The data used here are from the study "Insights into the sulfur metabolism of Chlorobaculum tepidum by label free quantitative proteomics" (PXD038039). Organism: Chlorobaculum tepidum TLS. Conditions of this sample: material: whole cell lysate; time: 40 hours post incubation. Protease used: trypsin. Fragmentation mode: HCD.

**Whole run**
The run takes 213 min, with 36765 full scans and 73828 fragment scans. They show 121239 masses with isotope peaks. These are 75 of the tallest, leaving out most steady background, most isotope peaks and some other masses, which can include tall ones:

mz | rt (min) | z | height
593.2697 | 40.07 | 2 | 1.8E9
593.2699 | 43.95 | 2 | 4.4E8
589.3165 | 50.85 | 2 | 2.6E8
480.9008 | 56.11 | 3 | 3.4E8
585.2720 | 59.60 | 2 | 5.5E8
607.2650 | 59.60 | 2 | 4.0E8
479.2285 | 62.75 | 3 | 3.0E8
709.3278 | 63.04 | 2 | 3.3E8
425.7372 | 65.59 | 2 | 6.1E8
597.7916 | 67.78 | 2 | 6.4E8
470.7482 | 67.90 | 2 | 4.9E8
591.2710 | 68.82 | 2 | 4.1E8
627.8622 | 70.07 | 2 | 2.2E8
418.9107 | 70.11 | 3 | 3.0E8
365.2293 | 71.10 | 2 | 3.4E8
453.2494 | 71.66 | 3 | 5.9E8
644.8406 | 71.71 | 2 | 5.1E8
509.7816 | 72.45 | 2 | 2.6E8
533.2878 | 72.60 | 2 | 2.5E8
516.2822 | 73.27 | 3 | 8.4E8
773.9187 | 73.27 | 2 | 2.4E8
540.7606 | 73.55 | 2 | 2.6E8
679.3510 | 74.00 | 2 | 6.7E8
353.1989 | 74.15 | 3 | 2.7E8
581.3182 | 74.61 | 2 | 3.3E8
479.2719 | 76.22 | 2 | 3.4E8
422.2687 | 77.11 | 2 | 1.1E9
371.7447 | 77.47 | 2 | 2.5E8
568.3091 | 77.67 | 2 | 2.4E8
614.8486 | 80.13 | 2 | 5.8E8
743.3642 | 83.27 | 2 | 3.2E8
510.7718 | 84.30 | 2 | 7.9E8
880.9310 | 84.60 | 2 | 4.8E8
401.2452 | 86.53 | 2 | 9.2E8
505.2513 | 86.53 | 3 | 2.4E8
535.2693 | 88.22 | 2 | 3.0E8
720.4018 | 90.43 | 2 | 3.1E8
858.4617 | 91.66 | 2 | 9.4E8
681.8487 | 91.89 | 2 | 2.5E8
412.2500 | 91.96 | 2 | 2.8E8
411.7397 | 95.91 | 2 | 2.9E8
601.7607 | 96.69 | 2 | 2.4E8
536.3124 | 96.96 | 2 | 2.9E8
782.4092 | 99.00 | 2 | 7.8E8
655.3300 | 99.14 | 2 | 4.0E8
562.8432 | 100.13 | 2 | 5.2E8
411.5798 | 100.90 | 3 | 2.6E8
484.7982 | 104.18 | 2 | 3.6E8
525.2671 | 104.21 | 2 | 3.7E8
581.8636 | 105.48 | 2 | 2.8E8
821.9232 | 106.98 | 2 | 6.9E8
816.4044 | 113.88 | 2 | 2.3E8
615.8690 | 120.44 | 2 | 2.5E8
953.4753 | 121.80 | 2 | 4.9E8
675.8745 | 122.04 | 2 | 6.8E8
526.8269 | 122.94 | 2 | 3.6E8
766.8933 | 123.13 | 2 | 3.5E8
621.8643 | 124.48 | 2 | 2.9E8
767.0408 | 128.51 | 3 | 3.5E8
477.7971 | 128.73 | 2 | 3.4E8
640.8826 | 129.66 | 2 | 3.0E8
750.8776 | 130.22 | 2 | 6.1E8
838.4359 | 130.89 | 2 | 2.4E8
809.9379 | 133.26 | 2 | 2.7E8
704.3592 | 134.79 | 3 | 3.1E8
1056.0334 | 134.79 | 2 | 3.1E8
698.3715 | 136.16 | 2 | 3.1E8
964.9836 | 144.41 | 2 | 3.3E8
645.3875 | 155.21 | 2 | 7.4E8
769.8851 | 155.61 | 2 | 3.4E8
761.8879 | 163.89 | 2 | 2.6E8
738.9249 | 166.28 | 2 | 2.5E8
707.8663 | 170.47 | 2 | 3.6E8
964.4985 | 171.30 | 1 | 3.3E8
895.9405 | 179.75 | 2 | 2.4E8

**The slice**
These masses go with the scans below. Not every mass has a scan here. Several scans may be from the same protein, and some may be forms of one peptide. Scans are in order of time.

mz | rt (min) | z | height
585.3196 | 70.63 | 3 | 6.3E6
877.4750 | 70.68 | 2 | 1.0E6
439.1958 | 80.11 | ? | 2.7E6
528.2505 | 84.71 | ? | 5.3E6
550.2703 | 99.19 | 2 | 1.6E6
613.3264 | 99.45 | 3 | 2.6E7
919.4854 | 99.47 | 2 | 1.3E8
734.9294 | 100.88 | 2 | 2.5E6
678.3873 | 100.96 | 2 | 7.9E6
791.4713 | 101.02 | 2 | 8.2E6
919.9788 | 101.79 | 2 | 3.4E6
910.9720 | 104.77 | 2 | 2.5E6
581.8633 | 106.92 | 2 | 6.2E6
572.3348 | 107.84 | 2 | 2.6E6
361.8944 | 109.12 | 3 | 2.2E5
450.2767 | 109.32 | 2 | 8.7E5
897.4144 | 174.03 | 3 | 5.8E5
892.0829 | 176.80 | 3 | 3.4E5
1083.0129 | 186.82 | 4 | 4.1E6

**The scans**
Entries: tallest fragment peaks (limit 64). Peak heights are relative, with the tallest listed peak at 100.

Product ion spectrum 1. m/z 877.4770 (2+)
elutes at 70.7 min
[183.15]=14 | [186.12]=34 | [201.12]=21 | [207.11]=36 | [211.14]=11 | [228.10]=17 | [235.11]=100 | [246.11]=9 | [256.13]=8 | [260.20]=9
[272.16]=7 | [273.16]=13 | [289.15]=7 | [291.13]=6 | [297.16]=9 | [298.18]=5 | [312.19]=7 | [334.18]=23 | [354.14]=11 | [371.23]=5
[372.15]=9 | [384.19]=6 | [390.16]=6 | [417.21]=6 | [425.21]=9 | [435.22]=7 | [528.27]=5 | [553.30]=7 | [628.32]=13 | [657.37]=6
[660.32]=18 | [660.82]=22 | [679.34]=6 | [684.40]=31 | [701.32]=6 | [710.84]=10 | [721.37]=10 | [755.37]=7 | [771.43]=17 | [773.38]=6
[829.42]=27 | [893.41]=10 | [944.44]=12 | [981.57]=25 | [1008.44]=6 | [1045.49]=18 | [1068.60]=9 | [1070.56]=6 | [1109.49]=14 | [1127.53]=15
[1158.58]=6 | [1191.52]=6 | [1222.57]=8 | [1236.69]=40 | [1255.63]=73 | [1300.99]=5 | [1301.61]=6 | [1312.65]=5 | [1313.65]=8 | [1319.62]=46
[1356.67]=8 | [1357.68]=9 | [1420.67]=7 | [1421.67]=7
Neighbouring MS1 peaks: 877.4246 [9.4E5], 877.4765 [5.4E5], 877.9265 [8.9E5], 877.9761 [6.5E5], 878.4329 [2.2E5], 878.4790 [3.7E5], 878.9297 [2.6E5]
Top candidate: SSASGKPASPLSPAQQLK - 90%
Assignments:
[183.15]=14 [n/a] | [186.12]=34 [n/a] | [201.12]=21 [n/a] | [207.11]=36 [n/a] | [211.14]=11 [n/a] | [228.10]=17 [b3-H2O] | [235.11]=100 [n/a] | [246.11]=9 [b3] | [256.13]=8 [internal-PAS] | [260.20]=9 [y2]
[272.16]=7 [n/a] | [273.16]=13 [internal-SGK] | [289.15]=7 [n/a] | [291.13]=6 [n/a] | [297.16]=9 [internal-PAQ] | [298.18]=5 [internal-SPL] | [312.19]=7 [n/a] | [334.18]=23 [n/a] | [354.14]=11 [n/a] | [371.23]=5 [y3-NH3]
[372.15]=9 [b5-H2O] | [384.19]=6 [internal-SPAQ] | [390.16]=6 [b5] | [417.21]=6 [n/a] | [425.21]=9 [internal-PAQQ] | [435.22]=7 [n/a] | [528.27]=5 [n/a] | [553.30]=7 [internal-PASPLS] | [628.32]=13 [n/a] | [657.37]=6 [n/a]
[660.32]=18 [n/a] | [660.82]=22 [n/a] | [679.34]=6 [n/a] | [684.40]=31 [y6] | [701.32]=6 [n/a] | [710.84]=10 [n/a] | [721.37]=10 [n/a] | [755.37]=7 [b9-H2O] | [771.43]=17 [y7] | [773.38]=6 [b9]
[829.42]=27 [n/a] | [893.41]=10 [n/a] | [944.44]=12 [n/a] | [981.57]=25 [y9] | [1008.44]=6 [n/a] | [1045.49]=18 [n/a] | [1068.60]=9 [y10] | [1070.56]=6 [b12] | [1109.49]=14 [n/a] | [1127.53]=15 [n/a]
[1158.58]=6 [n/a] | [1191.52]=6 [n/a] | [1222.57]=8 [n/a] | [1236.69]=40 [y12] | [1255.63]=73 [n/a] | [1300.99]=5 [n/a] | [1301.61]=6 [n/a] | [1312.65]=5 [n/a] | [1313.65]=8 [n/a] | [1319.62]=46 [n/a]
[1356.67]=8 [n/a] | [1357.68]=9 [n/a] | [1420.67]=7 [n/a] | [1421.67]=7 [n/a]
Probably mixed in: YAVTPLTDGDRPM(ox)SSK, charge 2, m/z 877.42; its peaks: b2 235.11, b3 334.18, b4 435.22, y6 721.37, y8 893.41, y9 1008.44, y10 1109.49, y11 1222.57, y12 1319.62, y13 1420.67

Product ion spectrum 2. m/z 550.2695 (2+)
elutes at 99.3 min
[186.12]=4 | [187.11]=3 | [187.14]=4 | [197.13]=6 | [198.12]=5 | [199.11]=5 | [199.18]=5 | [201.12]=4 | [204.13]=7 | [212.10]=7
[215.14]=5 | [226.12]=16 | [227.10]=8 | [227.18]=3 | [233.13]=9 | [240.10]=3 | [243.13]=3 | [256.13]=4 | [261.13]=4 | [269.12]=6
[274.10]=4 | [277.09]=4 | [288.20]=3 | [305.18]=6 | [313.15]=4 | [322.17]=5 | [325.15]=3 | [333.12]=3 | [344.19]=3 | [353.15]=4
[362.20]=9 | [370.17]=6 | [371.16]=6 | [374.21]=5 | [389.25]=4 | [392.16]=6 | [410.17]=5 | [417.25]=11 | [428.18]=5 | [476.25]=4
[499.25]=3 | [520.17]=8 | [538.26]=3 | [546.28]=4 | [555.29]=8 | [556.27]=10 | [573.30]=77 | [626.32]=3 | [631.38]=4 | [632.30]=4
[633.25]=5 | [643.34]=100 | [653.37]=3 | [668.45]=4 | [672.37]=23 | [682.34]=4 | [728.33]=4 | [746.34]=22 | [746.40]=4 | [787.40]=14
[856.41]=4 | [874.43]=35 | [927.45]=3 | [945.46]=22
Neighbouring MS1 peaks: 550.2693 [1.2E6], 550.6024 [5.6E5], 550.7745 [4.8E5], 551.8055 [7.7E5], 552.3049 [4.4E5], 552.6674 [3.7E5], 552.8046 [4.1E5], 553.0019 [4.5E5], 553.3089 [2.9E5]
Top candidate: GPASDVPNGTGK - 90%
Assignments:
[186.12]=4 [y2-H2O] | [187.11]=3 [y2-NH3] | [187.14]=4 [n/a] | [197.13]=6 [internal-VP] | [198.12]=5 [a3] | [199.11]=5 [n/a] | [199.18]=5 [n/a] | [201.12]=4 [n/a] | [204.13]=7 [y2] | [212.10]=7 [internal-PN]
[215.14]=5 [n/a] | [226.12]=16 [b3] | [227.10]=8 [n/a] | [227.18]=3 [n/a] | [233.13]=9 [n/a] | [240.10]=3 [n/a] | [243.13]=3 [n/a] | [256.13]=4 [internal-PAS] | [261.13]=4 [n/a] | [269.12]=6 [internal-PNG]
[274.10]=4 [internal-ASD] | [277.09]=4 [n/a] | [288.20]=3 [n/a] | [305.18]=6 [y3] | [313.15]=4 [b4] | [322.17]=5 [n/a] | [325.15]=3 [n/a] | [333.12]=3 [n/a] | [344.19]=3 [y4-H2O] | [353.15]=4 [n/a]
[362.20]=9 [y4] | [370.17]=6 [internal-PNGT] | [371.16]=6 [internal-PASD] | [374.21]=5 [n/a] | [389.25]=4 [n/a] | [392.16]=6 [n/a] | [410.17]=5 [b5-H2O] | [417.25]=11 [n/a] | [428.18]=5 [b5] | [476.25]=4 [y5]
[499.25]=3 [n/a] | [520.17]=8 [n/a] | [538.26]=3 [n/a] | [546.28]=4 [n/a] | [555.29]=8 [y6-H2O] | [556.27]=10 [y6-NH3] | [573.30]=77 [y6] | [626.32]=3 [n/a] | [631.38]=4 [n/a] | [632.30]=4 [n/a]
[633.25]=5 [n/a] | [643.34]=100 [n/a] | [653.37]=3 [n/a] | [668.45]=4 [n/a] | [672.37]=23 [y7] | [682.34]=4 [n/a] | [728.33]=4 [n/a] | [746.34]=22 [n/a] | [746.40]=4 [n/a] | [787.40]=14 [y8]
[856.41]=4 [y9-H2O] | [874.43]=35 [y9] | [927.45]=3 [y10-H2O] | [945.46]=22 [y10]

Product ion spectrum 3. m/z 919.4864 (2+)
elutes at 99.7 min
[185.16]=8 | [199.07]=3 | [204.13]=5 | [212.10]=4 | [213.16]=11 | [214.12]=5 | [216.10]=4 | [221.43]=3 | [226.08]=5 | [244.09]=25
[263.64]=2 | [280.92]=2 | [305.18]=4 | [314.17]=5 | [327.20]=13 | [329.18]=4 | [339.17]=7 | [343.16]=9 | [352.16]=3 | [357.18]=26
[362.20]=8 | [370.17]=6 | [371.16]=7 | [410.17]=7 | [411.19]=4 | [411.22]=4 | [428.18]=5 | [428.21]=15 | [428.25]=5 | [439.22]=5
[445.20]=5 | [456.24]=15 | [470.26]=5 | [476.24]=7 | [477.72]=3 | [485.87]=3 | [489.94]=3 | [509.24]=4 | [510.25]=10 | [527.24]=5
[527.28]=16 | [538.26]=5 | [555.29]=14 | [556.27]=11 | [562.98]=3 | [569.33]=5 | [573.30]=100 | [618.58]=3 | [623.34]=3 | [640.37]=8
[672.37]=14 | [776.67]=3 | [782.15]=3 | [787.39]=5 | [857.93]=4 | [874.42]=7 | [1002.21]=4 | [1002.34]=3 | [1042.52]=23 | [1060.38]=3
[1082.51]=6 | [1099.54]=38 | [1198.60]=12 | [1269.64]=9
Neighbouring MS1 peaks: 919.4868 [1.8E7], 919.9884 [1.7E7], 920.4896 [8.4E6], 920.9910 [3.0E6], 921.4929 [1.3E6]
Relative to scan 2, this peptide measures about 738.43 Da heavier. The peaks in common include that scan's y2, y3, y4, y5, y6, y7, y8 and y9.
Top candidate: IVNELAVGPASDVPNGTGK - 99%
Assignments:
[185.16]=8 [a2] | [199.07]=3 [n/a] | [204.13]=5 [y2] | [212.10]=4 [internal-PN] | [213.16]=11 [b2] | [214.12]=5 [internal-VN] | [216.10]=4 [internal-GTG] | [221.43]=3 [n/a] | [226.08]=5 [internal-NE-H2O] | [244.09]=25 [internal-NE]
[263.64]=2 [n/a] | [280.92]=2 [n/a] | [305.18]=4 [y3] | [314.17]=5 [internal-ELA] | [327.20]=13 [b3] | [329.18]=4 [n/a] | [339.17]=7 [internal-NEL-H2O] | [343.16]=9 [internal-VNE] | [352.16]=3 [n/a] | [357.18]=26 [internal-NEL]
[362.20]=8 [y4] | [370.17]=6 [internal-PNGT] | [371.16]=7 [internal-PASD] | [410.17]=7 [n/a] | [411.19]=4 [n/a] | [411.22]=4 [n/a] | [428.18]=5 [n/a] | [428.21]=15 [internal-NELA] | [428.25]=5 [n/a] | [439.22]=5 [b4-NH3]
[445.20]=5 [n/a] | [456.24]=15 [b4] | [470.26]=5 [n/a] | [476.24]=7 [y5] | [477.72]=3 [n/a] | [485.87]=3 [n/a] | [489.94]=3 [n/a] | [509.24]=4 [n/a] | [510.25]=10 [n/a] | [527.24]=5 [n/a]
[527.28]=16 [n/a] | [538.26]=5 [n/a] | [555.29]=14 [y6-H2O] | [556.27]=11 [y6-NH3] | [562.98]=3 [n/a] | [569.33]=5 [b5] | [573.30]=100 [y6] | [618.58]=3 [n/a] | [623.34]=3 [b6-NH3] | [640.37]=8 [b6]
[672.37]=14 [y7] | [776.67]=3 [n/a] | [782.15]=3 [n/a] | [787.39]=5 [y8] | [857.93]=4 [n/a] | [874.42]=7 [y9] | [1002.21]=4 [n/a] | [1002.34]=3 [n/a] | [1042.52]=23 [y11] | [1060.38]=3 [n/a]
[1082.51]=6 [y12-NH3] | [1099.54]=38 [y12] | [1198.60]=12 [y13] | [1269.64]=9 [y14]

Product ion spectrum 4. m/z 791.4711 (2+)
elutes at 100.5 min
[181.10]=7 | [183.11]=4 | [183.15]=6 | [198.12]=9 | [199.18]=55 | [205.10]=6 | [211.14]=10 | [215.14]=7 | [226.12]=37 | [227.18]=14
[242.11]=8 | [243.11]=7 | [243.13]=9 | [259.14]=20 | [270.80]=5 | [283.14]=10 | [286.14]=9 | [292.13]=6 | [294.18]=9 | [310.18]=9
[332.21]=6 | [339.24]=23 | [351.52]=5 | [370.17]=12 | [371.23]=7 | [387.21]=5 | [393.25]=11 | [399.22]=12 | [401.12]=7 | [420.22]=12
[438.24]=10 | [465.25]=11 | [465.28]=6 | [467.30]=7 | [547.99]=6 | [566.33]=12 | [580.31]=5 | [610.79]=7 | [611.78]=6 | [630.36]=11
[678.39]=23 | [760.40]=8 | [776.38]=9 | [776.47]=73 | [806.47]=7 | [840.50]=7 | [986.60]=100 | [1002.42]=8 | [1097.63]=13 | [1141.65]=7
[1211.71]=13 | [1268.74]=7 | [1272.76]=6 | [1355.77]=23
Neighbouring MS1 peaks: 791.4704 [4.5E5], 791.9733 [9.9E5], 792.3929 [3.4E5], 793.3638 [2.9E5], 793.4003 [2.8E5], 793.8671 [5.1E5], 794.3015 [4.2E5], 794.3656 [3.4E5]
Top candidate: IISGPQPLPLKQYK - 99%
Assignments:
[181.10]=7 [n/a] | [183.11]=4 [n/a] | [183.15]=6 [internal-PL-CO] | [198.12]=9 [internal-PQ-CO] | [199.18]=55 [a2] | [205.10]=6 [n/a] | [211.14]=10 [internal-PL] | [215.14]=7 [n/a] | [226.12]=37 [internal-PQ] | [227.18]=14 [b2]
[242.11]=8 [internal-SGP] | [243.11]=7 [n/a] | [243.13]=9 [n/a] | [259.14]=20 [n/a] | [270.80]=5 [n/a] | [283.14]=10 [internal-GPQ] | [286.14]=9 [n/a] | [292.13]=6 [internal-QY] | [294.18]=9 [n/a] | [310.18]=9 [y2]
[332.21]=6 [n/a] | [339.24]=23 [internal-PLK] | [351.52]=5 [n/a] | [370.17]=12 [internal-SGPQ] | [371.23]=7 [b4] | [387.21]=5 [n/a] | [393.25]=11 [n/a] | [399.22]=12 [n/a] | [401.12]=7 [n/a] | [420.22]=12 [y3-H2O]
[438.24]=10 [y3] | [465.25]=11 [n/a] | [465.28]=6 [n/a] | [467.30]=7 [internal-PLKQ] | [547.99]=6 [n/a] | [566.33]=12 [y4] | [580.31]=5 [n/a] | [610.79]=7 [n/a] | [611.78]=6 [n/a] | [630.36]=11 [internal-PLKQY]
[678.39]=23 [y12++] | [760.40]=8 [n/a] | [776.38]=9 [n/a] | [776.47]=73 [y6] | [806.47]=7 [b8] | [840.50]=7 [n/a] | [986.60]=100 [y8] | [1002.42]=8 [n/a] | [1097.63]=13 [y9-NH3] | [1141.65]=7 [n/a]
[1211.71]=13 [y10] | [1268.74]=7 [y11] | [1272.76]=6 [b12] | [1355.77]=23 [y12]

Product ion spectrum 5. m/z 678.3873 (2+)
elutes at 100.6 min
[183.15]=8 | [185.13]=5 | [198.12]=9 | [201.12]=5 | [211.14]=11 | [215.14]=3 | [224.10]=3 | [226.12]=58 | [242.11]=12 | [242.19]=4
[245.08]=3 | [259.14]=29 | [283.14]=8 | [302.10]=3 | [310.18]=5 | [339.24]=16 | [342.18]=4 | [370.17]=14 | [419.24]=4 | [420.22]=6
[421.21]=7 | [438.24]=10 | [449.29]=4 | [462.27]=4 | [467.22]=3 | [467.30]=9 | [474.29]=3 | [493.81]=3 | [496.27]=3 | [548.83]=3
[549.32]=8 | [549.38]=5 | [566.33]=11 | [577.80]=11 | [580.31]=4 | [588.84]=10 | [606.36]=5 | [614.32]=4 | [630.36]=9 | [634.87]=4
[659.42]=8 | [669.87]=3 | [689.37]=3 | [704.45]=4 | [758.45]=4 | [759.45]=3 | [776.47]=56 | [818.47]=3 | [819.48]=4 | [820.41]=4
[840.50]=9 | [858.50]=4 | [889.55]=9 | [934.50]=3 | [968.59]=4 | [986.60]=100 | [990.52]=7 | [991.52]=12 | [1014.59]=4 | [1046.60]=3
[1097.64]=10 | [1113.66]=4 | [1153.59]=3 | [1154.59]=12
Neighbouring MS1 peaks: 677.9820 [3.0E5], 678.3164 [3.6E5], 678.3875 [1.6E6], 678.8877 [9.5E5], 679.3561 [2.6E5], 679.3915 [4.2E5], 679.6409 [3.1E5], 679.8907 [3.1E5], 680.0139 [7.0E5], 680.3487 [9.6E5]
Against scan 4, the neutral mass is about 226.17 Da lighter. Shared peaks include scan 4's y2, y3, y4, y6 and y8. Moved by the same mass: that scan's b8 to 580.31 (b6 here), b12 to 1046.60 (b10 here).
Top candidate: SGPQPLPLKQYK - 99%
Assignments:
[183.15]=8 [internal-PL-CO] | [185.13]=5 [n/a] | [198.12]=9 [internal-PQ-CO] | [201.12]=5 [n/a] | [211.14]=11 [internal-PL] | [215.14]=3 [n/a] | [224.10]=3 [b3-H2O] | [226.12]=58 [internal-PQ] | [242.11]=12 [b3] | [242.19]=4 [internal-LK]
[245.08]=3 [n/a] | [259.14]=29 [n/a] | [283.14]=8 [internal-GPQ] | [302.10]=3 [n/a] | [310.18]=5 [y2] | [339.24]=16 [internal-PLK] | [342.18]=4 [a4] | [370.17]=14 [b4] | [419.24]=4 [n/a] | [420.22]=6 [y3-H2O]
[421.21]=7 [y3-NH3] | [438.24]=10 [y3] | [449.29]=4 [n/a] | [462.27]=4 [n/a] | [467.22]=3 [b5] | [467.30]=9 [internal-PLKQ] | [474.29]=3 [n/a] | [493.81]=3 [y8++] | [496.27]=3 [n/a] | [548.83]=3 [n/a]
[549.32]=8 [y9-NH3++] | [549.38]=5 [internal-PLPLK] | [566.33]=11 [y4] | [577.80]=11 [n/a] | [580.31]=4 [b6] | [588.84]=10 [n/a] | [606.36]=5 [y10++] | [614.32]=4 [n/a] | [630.36]=9 [internal-PLKQY] | [634.87]=4 [y11++]
[659.42]=8 [n/a] | [669.87]=3 [prec-NH3++] | [689.37]=3 [n/a] | [704.45]=4 [n/a] | [758.45]=4 [n/a] | [759.45]=3 [y6-NH3] | [776.47]=56 [y6] | [818.47]=3 [n/a] | [819.48]=4 [n/a] | [820.41]=4 [n/a]
[840.50]=9 [n/a] | [858.50]=4 [n/a] | [889.55]=9 [y7] | [934.50]=3 [n/a] | [968.59]=4 [n/a] | [986.60]=100 [y8] | [990.52]=7 [n/a] | [991.52]=12 [n/a] | [1014.59]=4 [n/a] | [1046.60]=3 [b10]
[1097.64]=10 [y9-NH3] | [1113.66]=4 [n/a] | [1153.59]=3 [n/a] | [1154.59]=12 [n/a]

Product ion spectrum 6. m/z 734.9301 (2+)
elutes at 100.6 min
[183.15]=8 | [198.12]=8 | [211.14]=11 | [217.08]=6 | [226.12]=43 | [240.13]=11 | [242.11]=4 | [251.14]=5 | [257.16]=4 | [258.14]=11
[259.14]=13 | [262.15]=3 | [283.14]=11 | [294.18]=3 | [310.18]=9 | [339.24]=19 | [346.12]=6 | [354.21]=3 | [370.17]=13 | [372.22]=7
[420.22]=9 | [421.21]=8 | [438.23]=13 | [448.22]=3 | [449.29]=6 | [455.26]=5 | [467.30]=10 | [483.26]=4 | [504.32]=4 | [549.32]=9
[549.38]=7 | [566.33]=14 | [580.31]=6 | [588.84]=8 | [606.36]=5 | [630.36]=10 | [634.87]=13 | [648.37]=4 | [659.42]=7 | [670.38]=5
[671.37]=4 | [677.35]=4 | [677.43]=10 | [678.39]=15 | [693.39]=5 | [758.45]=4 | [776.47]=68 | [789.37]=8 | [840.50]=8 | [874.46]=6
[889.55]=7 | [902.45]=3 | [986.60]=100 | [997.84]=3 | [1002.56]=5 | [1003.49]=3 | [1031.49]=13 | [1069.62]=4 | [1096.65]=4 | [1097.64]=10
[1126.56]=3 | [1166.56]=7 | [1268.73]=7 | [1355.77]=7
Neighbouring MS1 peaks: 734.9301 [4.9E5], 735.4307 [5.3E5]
Compared with scan 4, this peptide measures about 113.08 Da lighter. The peaks in common include that scan's y2, y3, y4, y6, y8, y11, y12 and y12++. Moved by the same mass: scan 4's b4 to 258.14 (b3 here), b8 to 693.39 (b7 here).
Top candidate: ISGPQPLPLKQYK - 99%
Assignments:
[183.15]=8 [internal-PL-CO] | [198.12]=8 [internal-PQ-CO] | [211.14]=11 [internal-PL] | [217.08]=6 [n/a] | [226.12]=43 [internal-PQ] | [240.13]=11 [b3-H2O] | [242.11]=4 [internal-SGP] | [251.14]=5 [n/a] | [257.16]=4 [internal-KQ] | [258.14]=11 [b3]
[259.14]=13 [n/a] | [262.15]=3 [n/a] | [283.14]=11 [internal-GPQ] | [294.18]=3 [n/a] | [310.18]=9 [y2] | [339.24]=19 [internal-PLK] | [346.12]=6 [n/a] | [354.21]=3 [n/a] | [370.17]=13 [internal-SGPQ] | [372.22]=7 [n/a]
[420.22]=9 [y3-H2O] | [421.21]=8 [y3-NH3] | [438.23]=13 [y3] | [448.22]=3 [n/a] | [449.29]=6 [n/a] | [455.26]=5 [a5] | [467.30]=10 [internal-PLKQ] | [483.26]=4 [b5] | [504.32]=4 [n/a] | [549.32]=9 [y9-NH3++]
[549.38]=7 [internal-PLPLK] | [566.33]=14 [y4] | [580.31]=6 [b6] | [588.84]=8 [n/a] | [606.36]=5 [y10++] | [630.36]=10 [internal-PLKQY] | [634.87]=13 [y11++] | [648.37]=4 [n/a] | [659.42]=7 [n/a] | [670.38]=5 [n/a]
[671.37]=4 [n/a] | [677.35]=4 [n/a] | [677.43]=10 [internal-PLPLKQ] | [678.39]=15 [y12++] | [693.39]=5 [b7] | [758.45]=4 [n/a] | [776.47]=68 [y6] | [789.37]=8 [n/a] | [840.50]=8 [n/a] | [874.46]=6 [n/a]
[889.55]=7 [y7] | [902.45]=3 [n/a] | [986.60]=100 [y8] | [997.84]=3 [n/a] | [1002.56]=5 [n/a] | [1003.49]=3 [n/a] | [1031.49]=13 [n/a] | [1069.62]=4 [n/a] | [1096.65]=4 [n/a] | [1097.64]=10 [y9-NH3]
[1126.56]=3 [n/a] | [1166.56]=7 [n/a] | [1268.73]=7 [y11] | [1355.77]=7 [y12]

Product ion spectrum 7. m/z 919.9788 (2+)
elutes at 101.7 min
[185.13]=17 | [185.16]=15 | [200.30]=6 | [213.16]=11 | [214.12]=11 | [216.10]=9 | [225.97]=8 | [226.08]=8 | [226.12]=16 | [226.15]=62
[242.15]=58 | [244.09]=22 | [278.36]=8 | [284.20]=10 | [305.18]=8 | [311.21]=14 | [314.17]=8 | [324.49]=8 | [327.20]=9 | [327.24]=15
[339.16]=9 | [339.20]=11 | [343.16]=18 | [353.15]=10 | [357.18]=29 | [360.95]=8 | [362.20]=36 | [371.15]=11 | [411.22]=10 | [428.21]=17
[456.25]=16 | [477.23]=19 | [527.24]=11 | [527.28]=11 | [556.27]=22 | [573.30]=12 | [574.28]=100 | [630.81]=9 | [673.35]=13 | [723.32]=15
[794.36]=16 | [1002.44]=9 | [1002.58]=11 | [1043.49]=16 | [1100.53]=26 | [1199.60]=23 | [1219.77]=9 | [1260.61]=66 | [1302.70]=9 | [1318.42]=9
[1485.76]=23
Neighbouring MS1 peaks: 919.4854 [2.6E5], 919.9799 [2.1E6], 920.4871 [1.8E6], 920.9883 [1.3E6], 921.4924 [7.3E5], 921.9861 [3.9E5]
Against scan 3, this peptide measures about 0.98 Da heavier. Recurring here: that scan's b2, b3, b4, y3 and y4. Moved by the same mass: scan 3's y5 to 477.23, y6 to 574.28, y7 to 673.35, y11 to 1043.49, y12 to 1100.53.
Top candidate: IVNELAVGPASDVPN(deam)GTGK - 98%
Assignments:
[185.13]=17 [n/a] | [185.16]=15 [a2] | [200.30]=6 [n/a] | [213.16]=11 [b2] | [214.12]=11 [n/a] | [216.10]=9 [internal-GTG] | [225.97]=8 [n/a] | [226.08]=8 [n/a] | [226.12]=16 [internal-GPA] | [226.15]=62 [n/a]
[242.15]=58 [n/a] | [244.09]=22 [n/a] | [278.36]=8 [n/a] | [284.20]=10 [internal-LAV] | [305.18]=8 [y3] | [311.21]=14 [n/a] | [314.17]=8 [internal-ELA] | [324.49]=8 [n/a] | [327.20]=9 [b3] | [327.24]=15 [n/a]
[339.16]=9 [internal-NEL-H2O] | [339.20]=11 [n/a] | [343.16]=18 [internal-VNE] | [353.15]=10 [n/a] | [357.18]=29 [internal-NEL] | [360.95]=8 [n/a] | [362.20]=36 [y4] | [371.15]=11 [internal-PASD] | [411.22]=10 [n/a] | [428.21]=17 [internal-NELA]
[456.25]=16 [b4] | [477.23]=19 [y5] | [527.24]=11 [n/a] | [527.28]=11 [n/a] | [556.27]=22 [y6-H2O] | [573.30]=12 [n/a] | [574.28]=100 [y6] | [630.81]=9 [n/a] | [673.35]=13 [y7] | [723.32]=15 [n/a]
[794.36]=16 [n/a] | [1002.44]=9 [n/a] | [1002.58]=11 [n/a] | [1043.49]=16 [y11] | [1100.53]=26 [y12] | [1199.60]=23 [y13] | [1219.77]=9 [n/a] | [1260.61]=66 [n/a] | [1302.70]=9 [n/a] | [1318.42]=9 [n/a]
[1485.76]=23 [n/a]

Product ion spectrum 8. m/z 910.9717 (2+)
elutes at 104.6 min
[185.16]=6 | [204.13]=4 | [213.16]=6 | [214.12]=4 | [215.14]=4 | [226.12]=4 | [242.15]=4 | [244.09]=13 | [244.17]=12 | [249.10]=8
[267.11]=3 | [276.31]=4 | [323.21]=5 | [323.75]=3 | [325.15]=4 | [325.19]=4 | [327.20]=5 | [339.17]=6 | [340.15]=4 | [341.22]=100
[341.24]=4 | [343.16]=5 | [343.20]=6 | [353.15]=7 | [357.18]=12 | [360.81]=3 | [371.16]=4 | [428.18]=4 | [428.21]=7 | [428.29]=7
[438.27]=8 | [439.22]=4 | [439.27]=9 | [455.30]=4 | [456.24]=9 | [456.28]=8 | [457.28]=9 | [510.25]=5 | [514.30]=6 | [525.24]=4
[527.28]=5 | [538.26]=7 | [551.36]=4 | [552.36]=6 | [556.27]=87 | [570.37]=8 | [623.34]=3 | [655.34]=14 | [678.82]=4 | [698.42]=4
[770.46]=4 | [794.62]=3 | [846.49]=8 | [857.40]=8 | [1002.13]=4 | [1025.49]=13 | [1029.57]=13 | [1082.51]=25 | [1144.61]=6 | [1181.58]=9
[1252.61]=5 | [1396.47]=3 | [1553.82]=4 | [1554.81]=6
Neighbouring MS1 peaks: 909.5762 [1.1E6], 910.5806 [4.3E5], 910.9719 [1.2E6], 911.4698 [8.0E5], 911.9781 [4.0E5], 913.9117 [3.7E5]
Against scan 3, this peptide measures about 17.03 Da lighter. Recurring here: that scan's b2, b3, b4 and y2. Shifted by that mass: that scan's y6 to 556.27, y7 to 655.34, y9 to 857.40, y11 to 1025.49, y12 to 1082.51.
Top candidate: IVNELAVGPASDVPN(-nh3)GTGK - 70%
Assignments:
[185.16]=6 [a2] | [204.13]=4 [y2] | [213.16]=6 [b2] | [214.12]=4 [n/a] | [215.14]=4 [n/a] | [226.12]=4 [internal-GPA] | [242.15]=4 [n/a] | [244.09]=13 [n/a] | [244.17]=12 [n/a] | [249.10]=8 [n/a]
[267.11]=3 [n/a] | [276.31]=4 [n/a] | [323.21]=5 [n/a] | [323.75]=3 [n/a] | [325.15]=4 [internal-VNE-H2O] | [325.19]=4 [internal-AVGP] | [327.20]=5 [b3] | [339.17]=6 [internal-NEL-H2O] | [340.15]=4 [n/a] | [341.22]=100 [internal-LAVG]
[341.24]=4 [n/a] | [343.16]=5 [internal-VNE] | [343.20]=6 [n/a] | [353.15]=7 [internal-PN(-nh3)GT] | [357.18]=12 [internal-NEL] | [360.81]=3 [n/a] | [371.16]=4 [internal-PASD] | [428.18]=4 [n/a] | [428.21]=7 [internal-NELA] | [428.29]=7 [n/a]
[438.27]=8 [n/a] | [439.22]=4 [b4-NH3] | [439.27]=9 [n/a] | [455.30]=4 [n/a] | [456.24]=9 [b4] | [456.28]=8 [n/a] | [457.28]=9 [n/a] | [510.25]=5 [n/a] | [514.30]=6 [n/a] | [525.24]=4 [n/a]
[527.28]=5 [n/a] | [538.26]=7 [y6-H2O] | [551.36]=4 [n/a] | [552.36]=6 [n/a] | [556.27]=87 [y6] | [570.37]=8 [n/a] | [623.34]=3 [b6-NH3] | [655.34]=14 [y7] | [678.82]=4 [n/a] | [698.42]=4 [n/a]
[770.46]=4 [n/a] | [794.62]=3 [n/a] | [846.49]=8 [n/a] | [857.40]=8 [y9] | [1002.13]=4 [n/a] | [1025.49]=13 [y11] | [1029.57]=13 [n/a] | [1082.51]=25 [y12] | [1144.61]=6 [n/a] | [1181.58]=9 [y13]
[1252.61]=5 [y14] | [1396.47]=3 [n/a] | [1553.82]=4 [n/a] | [1554.81]=6 [n/a]

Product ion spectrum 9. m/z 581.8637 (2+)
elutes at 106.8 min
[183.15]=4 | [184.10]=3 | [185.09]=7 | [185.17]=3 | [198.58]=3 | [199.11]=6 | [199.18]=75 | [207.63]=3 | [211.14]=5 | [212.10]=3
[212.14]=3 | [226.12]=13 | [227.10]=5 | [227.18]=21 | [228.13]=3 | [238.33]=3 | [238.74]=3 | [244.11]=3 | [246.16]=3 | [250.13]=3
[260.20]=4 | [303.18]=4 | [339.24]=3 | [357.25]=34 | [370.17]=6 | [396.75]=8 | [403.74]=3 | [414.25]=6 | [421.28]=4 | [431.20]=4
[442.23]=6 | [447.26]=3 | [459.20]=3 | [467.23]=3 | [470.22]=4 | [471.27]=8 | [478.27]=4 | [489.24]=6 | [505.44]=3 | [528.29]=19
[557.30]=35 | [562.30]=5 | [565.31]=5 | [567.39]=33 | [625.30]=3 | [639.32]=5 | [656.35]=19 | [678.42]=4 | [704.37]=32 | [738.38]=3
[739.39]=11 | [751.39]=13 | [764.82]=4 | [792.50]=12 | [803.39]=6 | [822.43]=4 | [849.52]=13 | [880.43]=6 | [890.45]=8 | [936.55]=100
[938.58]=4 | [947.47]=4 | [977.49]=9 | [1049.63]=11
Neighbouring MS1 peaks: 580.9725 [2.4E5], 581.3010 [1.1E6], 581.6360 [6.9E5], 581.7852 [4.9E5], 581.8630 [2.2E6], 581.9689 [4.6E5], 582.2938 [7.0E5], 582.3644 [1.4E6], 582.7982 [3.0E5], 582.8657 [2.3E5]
Against scan 4, this peptide measures about 419.21 Da lighter. Recurring here: that scan's b2. Shifted by that mass: that scan's y6 to 357.25 (y3 here), y8 to 567.39 (y5 here), y10 to 792.50 (y7 here), y11 to 849.52 (y8 here), y12 to 936.55 (y9 here).
Top candidate: IISGPQPLPLK - 99%
Assignments:
[183.15]=4 [internal-PL-CO] | [184.10]=3 [n/a] | [185.09]=7 [n/a] | [185.17]=3 [n/a] | [198.58]=3 [n/a] | [199.11]=6 [n/a] | [199.18]=75 [a2] | [207.63]=3 [n/a] | [211.14]=5 [internal-PL] | [212.10]=3 [n/a]
[212.14]=3 [n/a] | [226.12]=13 [internal-PQ] | [227.10]=5 [n/a] | [227.18]=21 [b2] | [228.13]=3 [n/a] | [238.33]=3 [n/a] | [238.74]=3 [n/a] | [244.11]=3 [n/a] | [246.16]=3 [n/a] | [250.13]=3 [n/a]
[260.20]=4 [y2] | [303.18]=4 [n/a] | [339.24]=3 [y3-H2O] | [357.25]=34 [y3] | [370.17]=6 [internal-SGPQ] | [396.75]=8 [y7++] | [403.74]=3 [n/a] | [414.25]=6 [n/a] | [421.28]=4 [internal-PLPL] | [431.20]=4 [n/a]
[442.23]=6 [n/a] | [447.26]=3 [n/a] | [459.20]=3 [n/a] | [467.23]=3 [n/a] | [470.22]=4 [n/a] | [471.27]=8 [n/a] | [478.27]=4 [n/a] | [489.24]=6 [n/a] | [505.44]=3 [n/a] | [528.29]=19 [n/a]
[557.30]=35 [n/a] | [562.30]=5 [n/a] | [565.31]=5 [n/a] | [567.39]=33 [y5] | [625.30]=3 [n/a] | [639.32]=5 [n/a] | [656.35]=19 [n/a] | [678.42]=4 [y6-NH3] | [704.37]=32 [n/a] | [738.38]=3 [n/a]
[739.39]=11 [n/a] | [751.39]=13 [n/a] | [764.82]=4 [n/a] | [792.50]=12 [y7] | [803.39]=6 [n/a] | [822.43]=4 [n/a] | [849.52]=13 [y8] | [880.43]=6 [n/a] | [890.45]=8 [n/a] | [936.55]=100 [y9]
[938.58]=4 [n/a] | [947.47]=4 [n/a] | [977.49]=9 [n/a] | [1049.63]=11 [y10]
Probably mixed in: SPEGVLVGTVM(ox)QGGPAAR, charge 3, m/z 581.30; its peaks: b2 185.09, y2 246.16, y4 414.25, b5 470.22, y5 471.27, y6 528.29, y7 656.35, y8 803.39

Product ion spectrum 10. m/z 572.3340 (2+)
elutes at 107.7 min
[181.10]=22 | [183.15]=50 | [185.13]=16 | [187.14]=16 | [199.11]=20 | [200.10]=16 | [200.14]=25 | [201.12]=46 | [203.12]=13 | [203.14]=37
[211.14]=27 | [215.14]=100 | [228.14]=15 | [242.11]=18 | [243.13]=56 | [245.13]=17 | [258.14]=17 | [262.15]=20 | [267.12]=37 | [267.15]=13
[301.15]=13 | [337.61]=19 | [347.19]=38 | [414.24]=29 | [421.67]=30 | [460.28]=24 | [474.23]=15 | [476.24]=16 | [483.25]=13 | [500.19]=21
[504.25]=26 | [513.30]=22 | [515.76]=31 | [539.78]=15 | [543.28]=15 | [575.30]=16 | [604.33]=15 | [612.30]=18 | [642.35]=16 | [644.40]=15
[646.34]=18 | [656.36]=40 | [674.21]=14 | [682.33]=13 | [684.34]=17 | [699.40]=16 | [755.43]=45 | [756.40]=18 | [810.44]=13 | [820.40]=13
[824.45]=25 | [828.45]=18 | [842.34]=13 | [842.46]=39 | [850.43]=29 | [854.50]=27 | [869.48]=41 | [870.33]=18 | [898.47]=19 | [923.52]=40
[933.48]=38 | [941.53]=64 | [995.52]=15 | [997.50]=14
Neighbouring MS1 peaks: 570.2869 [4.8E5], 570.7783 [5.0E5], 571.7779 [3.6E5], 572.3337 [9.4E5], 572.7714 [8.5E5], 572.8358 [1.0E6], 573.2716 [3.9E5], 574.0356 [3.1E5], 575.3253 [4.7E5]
Top candidate: IEDGKIVVSIA - 99%
Assignments:
[181.10]=22 [n/a] | [183.15]=50 [n/a] | [185.13]=16 [y2-H2O] | [187.14]=16 [n/a] | [199.11]=20 [n/a] | [200.10]=16 [n/a] | [200.14]=25 [n/a] | [201.12]=46 [n/a] | [203.12]=13 [n/a] | [203.14]=37 [y2]
[211.14]=27 [n/a] | [215.14]=100 [a2] | [228.14]=15 [n/a] | [242.11]=18 [n/a] | [243.13]=56 [b2] | [245.13]=17 [n/a] | [258.14]=17 [n/a] | [262.15]=20 [n/a] | [267.12]=37 [n/a] | [267.15]=13 [n/a]
[301.15]=13 [internal-DGK] | [337.61]=19 [n/a] | [347.19]=38 [n/a] | [414.24]=29 [internal-DGKI] | [421.67]=30 [n/a] | [460.28]=24 [n/a] | [474.23]=15 [n/a] | [476.24]=16 [n/a] | [483.25]=13 [n/a] | [500.19]=21 [n/a]
[504.25]=26 [n/a] | [513.30]=22 [n/a] | [515.76]=31 [n/a] | [539.78]=15 [n/a] | [543.28]=15 [b5] | [575.30]=16 [n/a] | [604.33]=15 [n/a] | [612.30]=18 [n/a] | [642.35]=16 [n/a] | [644.40]=15 [n/a]
[646.34]=18 [n/a] | [656.36]=40 [b6] | [674.21]=14 [n/a] | [682.33]=13 [n/a] | [684.34]=17 [n/a] | [699.40]=16 [n/a] | [755.43]=45 [b7] | [756.40]=18 [n/a] | [810.44]=13 [n/a] | [820.40]=13 [n/a]
[824.45]=25 [n/a] | [828.45]=18 [n/a] | [842.34]=13 [n/a] | [842.46]=39 [n/a] | [850.43]=29 [n/a] | [854.50]=27 [b8] | [869.48]=41 [n/a] | [870.33]=18 [n/a] | [898.47]=19 [n/a] | [923.52]=40 [b9-H2O]
[933.48]=38 [n/a] | [941.53]=64 [b9] | [995.52]=15 [n/a] | [997.50]=14 [n/a]
Probably mixed in: M(ox)FGFAVEAEK, charge 2, m/z 572.77; its peaks: y3 347.19, y4 476.24, y5 575.30, y6 646.34, y8 850.43, y9 997.50

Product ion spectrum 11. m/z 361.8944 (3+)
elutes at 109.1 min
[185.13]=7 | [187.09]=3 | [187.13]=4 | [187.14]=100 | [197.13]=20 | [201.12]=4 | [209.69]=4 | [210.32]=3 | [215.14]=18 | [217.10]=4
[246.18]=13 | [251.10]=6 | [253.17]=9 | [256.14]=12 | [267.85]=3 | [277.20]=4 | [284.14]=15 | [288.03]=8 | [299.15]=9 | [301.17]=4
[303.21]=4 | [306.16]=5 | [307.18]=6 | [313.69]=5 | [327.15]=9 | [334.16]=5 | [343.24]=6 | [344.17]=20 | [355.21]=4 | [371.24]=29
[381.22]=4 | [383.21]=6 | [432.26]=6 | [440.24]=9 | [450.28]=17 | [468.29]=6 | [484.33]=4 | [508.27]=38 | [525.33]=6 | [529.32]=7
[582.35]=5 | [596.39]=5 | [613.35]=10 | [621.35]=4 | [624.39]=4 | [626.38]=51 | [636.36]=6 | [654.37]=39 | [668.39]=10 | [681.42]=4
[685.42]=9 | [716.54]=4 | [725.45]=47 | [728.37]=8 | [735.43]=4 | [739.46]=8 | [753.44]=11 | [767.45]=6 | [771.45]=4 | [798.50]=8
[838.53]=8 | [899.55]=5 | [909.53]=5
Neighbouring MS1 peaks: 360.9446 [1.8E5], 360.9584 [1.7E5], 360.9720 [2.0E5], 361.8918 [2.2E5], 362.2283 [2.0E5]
Top candidate: ALTIRPWVK - 90%
Assignments:
[185.13]=7 [b2] | [187.09]=3 [n/a] | [187.13]=4 [n/a] | [187.14]=100 [n/a] | [197.13]=20 [n/a] | [201.12]=4 [n/a] | [209.69]=4 [n/a] | [210.32]=3 [n/a] | [215.14]=18 [n/a] | [217.10]=4 [n/a]
[246.18]=13 [y2] | [251.10]=6 [n/a] | [253.17]=9 [n/a] | [256.14]=12 [n/a] | [267.85]=3 [n/a] | [277.20]=4 [n/a] | [284.14]=15 [n/a] | [288.03]=8 [n/a] | [299.15]=9 [n/a] | [301.17]=4 [n/a]
[303.21]=4 [n/a] | [306.16]=5 [n/a] | [307.18]=6 [n/a] | [313.69]=5 [n/a] | [327.15]=9 [n/a] | [334.16]=5 [n/a] | [343.24]=6 [n/a] | [344.17]=20 [n/a] | [355.21]=4 [n/a] | [371.24]=29 [n/a]
[381.22]=4 [n/a] | [383.21]=6 [n/a] | [432.26]=6 [y3] | [440.24]=9 [n/a] | [450.28]=17 [y7++] | [468.29]=6 [n/a] | [484.33]=4 [n/a] | [508.27]=38 [n/a] | [525.33]=6 [n/a] | [529.32]=7 [y4]
[582.35]=5 [n/a] | [596.39]=5 [n/a] | [613.35]=10 [n/a] | [621.35]=4 [n/a] | [624.39]=4 [n/a] | [626.38]=51 [n/a] | [636.36]=6 [n/a] | [654.37]=39 [n/a] | [668.39]=10 [y5-NH3] | [681.42]=4 [n/a]
[685.42]=9 [y5] | [716.54]=4 [n/a] | [725.45]=47 [n/a] | [728.37]=8 [n/a] | [735.43]=4 [n/a] | [739.46]=8 [n/a] | [753.44]=11 [n/a] | [767.45]=6 [n/a] | [771.45]=4 [n/a] | [798.50]=8 [y6]
[838.53]=8 [n/a] | [899.55]=5 [y7] | [909.53]=5 [n/a]

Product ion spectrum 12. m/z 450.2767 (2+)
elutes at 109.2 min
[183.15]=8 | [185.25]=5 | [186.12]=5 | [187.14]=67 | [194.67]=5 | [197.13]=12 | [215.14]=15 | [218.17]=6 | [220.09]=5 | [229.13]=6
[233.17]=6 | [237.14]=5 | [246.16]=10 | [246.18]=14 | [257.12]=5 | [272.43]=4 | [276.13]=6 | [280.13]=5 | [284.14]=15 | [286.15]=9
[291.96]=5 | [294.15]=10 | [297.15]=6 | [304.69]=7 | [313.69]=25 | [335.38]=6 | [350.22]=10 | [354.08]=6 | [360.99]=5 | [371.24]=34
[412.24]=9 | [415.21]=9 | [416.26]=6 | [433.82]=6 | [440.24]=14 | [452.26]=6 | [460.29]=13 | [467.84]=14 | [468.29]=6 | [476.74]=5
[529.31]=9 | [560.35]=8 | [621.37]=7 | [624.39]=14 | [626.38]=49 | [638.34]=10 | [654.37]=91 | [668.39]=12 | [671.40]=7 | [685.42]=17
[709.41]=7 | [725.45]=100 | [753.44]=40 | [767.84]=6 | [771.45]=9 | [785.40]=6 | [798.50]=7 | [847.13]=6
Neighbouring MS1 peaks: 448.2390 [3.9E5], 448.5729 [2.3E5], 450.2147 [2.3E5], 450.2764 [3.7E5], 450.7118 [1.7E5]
Compared with scan 11, the neutral mass is about 184.12 Da lighter. Recurring here: that scan's y2, y4, y5 and y6.
Top candidate: TIRPWVK - 99%
Assignments:
[183.15]=8 [n/a] | [185.25]=5 [n/a] | [186.12]=5 [n/a] | [187.14]=67 [a2] | [194.67]=5 [n/a] | [197.13]=12 [b2-H2O] | [215.14]=15 [b2] | [218.17]=6 [n/a] | [220.09]=5 [n/a] | [229.13]=6 [n/a]
[233.17]=6 [n/a] | [237.14]=5 [n/a] | [246.16]=10 [n/a] | [246.18]=14 [y2] | [257.12]=5 [n/a] | [272.43]=4 [n/a] | [276.13]=6 [n/a] | [280.13]=5 [n/a] | [284.14]=15 [n/a] | [286.15]=9 [n/a]
[291.96]=5 [n/a] | [294.15]=10 [n/a] | [297.15]=6 [n/a] | [304.69]=7 [n/a] | [313.69]=25 [n/a] | [335.38]=6 [n/a] | [350.22]=10 [n/a] | [354.08]=6 [n/a] | [360.99]=5 [n/a] | [371.24]=34 [b3]
[412.24]=9 [n/a] | [415.21]=9 [n/a] | [416.26]=6 [n/a] | [433.82]=6 [n/a] | [440.24]=14 [internal-RPW] | [452.26]=6 [n/a] | [460.29]=13 [n/a] | [467.84]=14 [n/a] | [468.29]=6 [b4] | [476.74]=5 [n/a]
[529.31]=9 [y4] | [560.35]=8 [n/a] | [621.37]=7 [n/a] | [624.39]=14 [n/a] | [626.38]=49 [a5] | [638.34]=10 [n/a] | [654.37]=91 [b5] | [668.39]=12 [y5-NH3] | [671.40]=7 [n/a] | [685.42]=17 [y5]
[709.41]=7 [n/a] | [725.45]=100 [a6] | [753.44]=40 [b6] | [767.84]=6 [n/a] | [771.45]=9 [n/a] | [785.40]=6 [n/a] | [798.50]=7 [y6] | [847.13]=6 [n/a]

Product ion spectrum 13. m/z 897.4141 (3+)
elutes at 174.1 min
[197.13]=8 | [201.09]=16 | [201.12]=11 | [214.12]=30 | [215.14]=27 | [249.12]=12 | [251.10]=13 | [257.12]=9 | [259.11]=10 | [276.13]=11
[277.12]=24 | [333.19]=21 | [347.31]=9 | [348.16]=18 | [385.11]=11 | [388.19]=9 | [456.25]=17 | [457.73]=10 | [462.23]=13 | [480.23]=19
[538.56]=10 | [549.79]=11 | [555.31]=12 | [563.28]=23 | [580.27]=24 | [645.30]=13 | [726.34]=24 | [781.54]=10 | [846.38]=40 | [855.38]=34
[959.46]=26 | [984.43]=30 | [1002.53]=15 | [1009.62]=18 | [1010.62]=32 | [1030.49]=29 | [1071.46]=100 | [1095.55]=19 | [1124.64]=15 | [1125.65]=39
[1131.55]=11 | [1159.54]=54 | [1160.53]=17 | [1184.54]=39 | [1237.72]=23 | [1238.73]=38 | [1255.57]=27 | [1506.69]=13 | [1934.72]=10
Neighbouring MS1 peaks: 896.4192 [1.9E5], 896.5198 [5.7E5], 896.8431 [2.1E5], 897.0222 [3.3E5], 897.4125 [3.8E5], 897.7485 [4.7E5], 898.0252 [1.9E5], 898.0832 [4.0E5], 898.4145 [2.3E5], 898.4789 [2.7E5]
Top candidate: AM(ox)NRDELLAEFEAISEEYTETGR - 99%
Assignments:
[197.13]=8 [n/a] | [201.09]=16 [internal-AE] | [201.12]=11 [internal-IS] | [214.12]=30 [n/a] | [215.14]=27 [n/a] | [249.12]=12 [internal-EF-CO] | [251.10]=13 [n/a] | [257.12]=9 [n/a] | [259.11]=10 [internal-EF-H2O] | [276.13]=11 [n/a]
[277.12]=24 [internal-EF] | [333.19]=21 [y3] | [347.31]=9 [n/a] | [348.16]=18 [internal-AEF] | [385.11]=11 [n/a] | [388.19]=9 [n/a] | [456.25]=17 [n/a] | [457.73]=10 [n/a] | [462.23]=13 [y4] | [480.23]=19 [b8++]
[538.56]=10 [n/a] | [549.79]=11 [n/a] | [555.31]=12 [n/a] | [563.28]=23 [y5] | [580.27]=24 [b10++] | [645.30]=13 [n/a] | [726.34]=24 [y6] | [781.54]=10 [n/a] | [846.38]=40 [b7] | [855.38]=34 [y7]
[959.46]=26 [b8] | [984.43]=30 [y8] | [1002.53]=15 [n/a] | [1009.62]=18 [n/a] | [1010.62]=32 [n/a] | [1030.49]=29 [b9] | [1071.46]=100 [y9] | [1095.55]=19 [b10-CH4SO] | [1124.64]=15 [n/a] | [1125.65]=39 [n/a]
[1131.55]=11 [a10] | [1159.54]=54 [b10] | [1160.53]=17 [n/a] | [1184.54]=39 [y10] | [1237.72]=23 [n/a] | [1238.73]=38 [n/a] | [1255.57]=27 [y11] | [1506.69]=13 [b13] | [1934.72]=10 [n/a]
Probably mixed in: EIVNVLDIPIQVGGGIR, charge 2, m/z 896.52; its peaks: b4 456.25, b5 555.31, y10 1009.62, y11 1124.64, y12 1237.72

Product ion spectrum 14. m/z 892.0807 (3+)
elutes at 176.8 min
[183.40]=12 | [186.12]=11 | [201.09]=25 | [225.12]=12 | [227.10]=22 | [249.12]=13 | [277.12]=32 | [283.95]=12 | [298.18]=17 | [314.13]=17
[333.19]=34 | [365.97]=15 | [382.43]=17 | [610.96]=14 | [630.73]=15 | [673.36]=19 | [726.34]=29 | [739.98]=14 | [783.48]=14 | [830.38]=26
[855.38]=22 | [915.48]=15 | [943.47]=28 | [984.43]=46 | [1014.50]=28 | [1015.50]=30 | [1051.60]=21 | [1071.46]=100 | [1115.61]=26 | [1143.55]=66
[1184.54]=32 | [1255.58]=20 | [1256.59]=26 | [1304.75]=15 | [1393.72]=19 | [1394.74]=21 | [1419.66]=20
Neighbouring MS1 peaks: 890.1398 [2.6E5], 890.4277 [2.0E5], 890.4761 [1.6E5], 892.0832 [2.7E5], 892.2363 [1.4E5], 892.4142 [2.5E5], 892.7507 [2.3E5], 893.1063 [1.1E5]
Relative to scan 13, the neutral mass is about 16.00 Da lighter. The peaks in common include scan 13's y3, y6, y7, y8, y9, y10 and y11. Shifted by that mass: scan 13's b7 to 830.38, b8 to 943.47, b9 to 1014.50, b10 to 1143.55.
Top candidate: AMNRDELLAEFEAISEEYTETGR - 99%
Assignments:
[183.40]=12 [n/a] | [186.12]=11 [n/a] | [201.09]=25 [internal-AE] | [225.12]=12 [n/a] | [227.10]=22 [n/a] | [249.12]=13 [internal-EF-CO] | [277.12]=32 [internal-EF] | [283.95]=12 [n/a] | [298.18]=17 [n/a] | [314.13]=17 [n/a]
[333.19]=34 [y3] | [365.97]=15 [n/a] | [382.43]=17 [n/a] | [610.96]=14 [n/a] | [630.73]=15 [n/a] | [673.36]=19 [n/a] | [726.34]=29 [y6] | [739.98]=14 [n/a] | [783.48]=14 [n/a] | [830.38]=26 [b7]
[855.38]=22 [y7] | [915.48]=15 [n/a] | [943.47]=28 [b8] | [984.43]=46 [y8] | [1014.50]=28 [b9] | [1015.50]=30 [b9 isotope] | [1051.60]=21 [n/a] | [1071.46]=100 [y9] | [1115.61]=26 [n/a] | [1143.55]=66 [b10]
[1184.54]=32 [y10] | [1255.58]=20 [y11] | [1256.59]=26 [y11 isotope] | [1304.75]=15 [n/a] | [1393.72]=19 [n/a] | [1394.74]=21 [n/a] | [1419.66]=20 [b12]

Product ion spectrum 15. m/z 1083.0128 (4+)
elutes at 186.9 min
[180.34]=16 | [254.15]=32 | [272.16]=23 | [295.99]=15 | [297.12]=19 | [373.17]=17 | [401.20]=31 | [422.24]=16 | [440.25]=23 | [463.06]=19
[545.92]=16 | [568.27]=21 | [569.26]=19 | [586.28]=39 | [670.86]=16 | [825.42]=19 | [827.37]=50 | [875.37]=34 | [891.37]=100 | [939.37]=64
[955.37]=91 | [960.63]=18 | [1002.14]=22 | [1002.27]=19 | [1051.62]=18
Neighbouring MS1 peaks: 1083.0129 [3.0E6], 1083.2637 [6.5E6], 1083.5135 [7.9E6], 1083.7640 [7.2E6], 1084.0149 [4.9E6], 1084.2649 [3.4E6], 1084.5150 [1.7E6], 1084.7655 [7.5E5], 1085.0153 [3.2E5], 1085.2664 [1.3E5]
Top candidate: unknown

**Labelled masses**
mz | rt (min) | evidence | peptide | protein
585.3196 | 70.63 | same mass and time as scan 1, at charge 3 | SSASGKPASPLSPAQQLK | Uncharacterized protein (Q8KF28)
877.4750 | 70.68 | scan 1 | SSASGKPASPLSPAQQLK | Uncharacterized protein (Q8KF28)
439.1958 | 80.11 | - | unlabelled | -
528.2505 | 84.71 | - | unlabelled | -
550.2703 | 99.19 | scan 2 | GPASDVPNGTGK | petC
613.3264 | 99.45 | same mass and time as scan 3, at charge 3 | IVNELAVGPASDVPNGTGK | petC
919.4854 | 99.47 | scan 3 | IVNELAVGPASDVPNGTGK | petC
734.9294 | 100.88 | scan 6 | ISGPQPLPLKQYK | petC
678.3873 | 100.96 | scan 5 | SGPQPLPLKQYK | petC
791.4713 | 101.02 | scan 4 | IISGPQPLPLKQYK | petC
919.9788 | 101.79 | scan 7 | IVNELAVGPASDVPN(deam)GTGK | petC
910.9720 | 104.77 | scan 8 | IVNELAVGPASDVPN(-nh3)GTGK (uncertain) | petC, if the peptide is right
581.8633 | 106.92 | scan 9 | IISGPQPLPLK | petC
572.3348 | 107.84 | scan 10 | IEDGKIVVSIA | petC
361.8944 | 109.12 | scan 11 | ALTIRPWVK | Uncharacterized protein (Q8KF28)
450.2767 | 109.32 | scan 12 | TIRPWVK | Uncharacterized protein (Q8KF28)
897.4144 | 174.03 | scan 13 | AM(ox)NRDELLAEFEAISEEYTETGR | Glutamine amidotransferase, class I (Q8KF20)
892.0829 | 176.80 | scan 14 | AMNRDELLAEFEAISEEYTETGR | Glutamine amidotransferase, class I (Q8KF20)
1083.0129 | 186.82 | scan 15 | unlabelled | -

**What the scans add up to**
- Scans 1, 11 and 12: 3 peptides of Uncharacterized protein (CT0504, Q8KF28). These scans cover residues 183-191 and 209-226 of its 226 residues.
- Scans 2, 3, 4, 5, 6, 7, 9 and 10: 7 peptides of Cytochrome b6-f complex iron-sulfur subunit (petC, Q9F722). These scans cover residues 81-99, 155-168 and 171-181 of its 181 residues. Scan 8 may belong here too.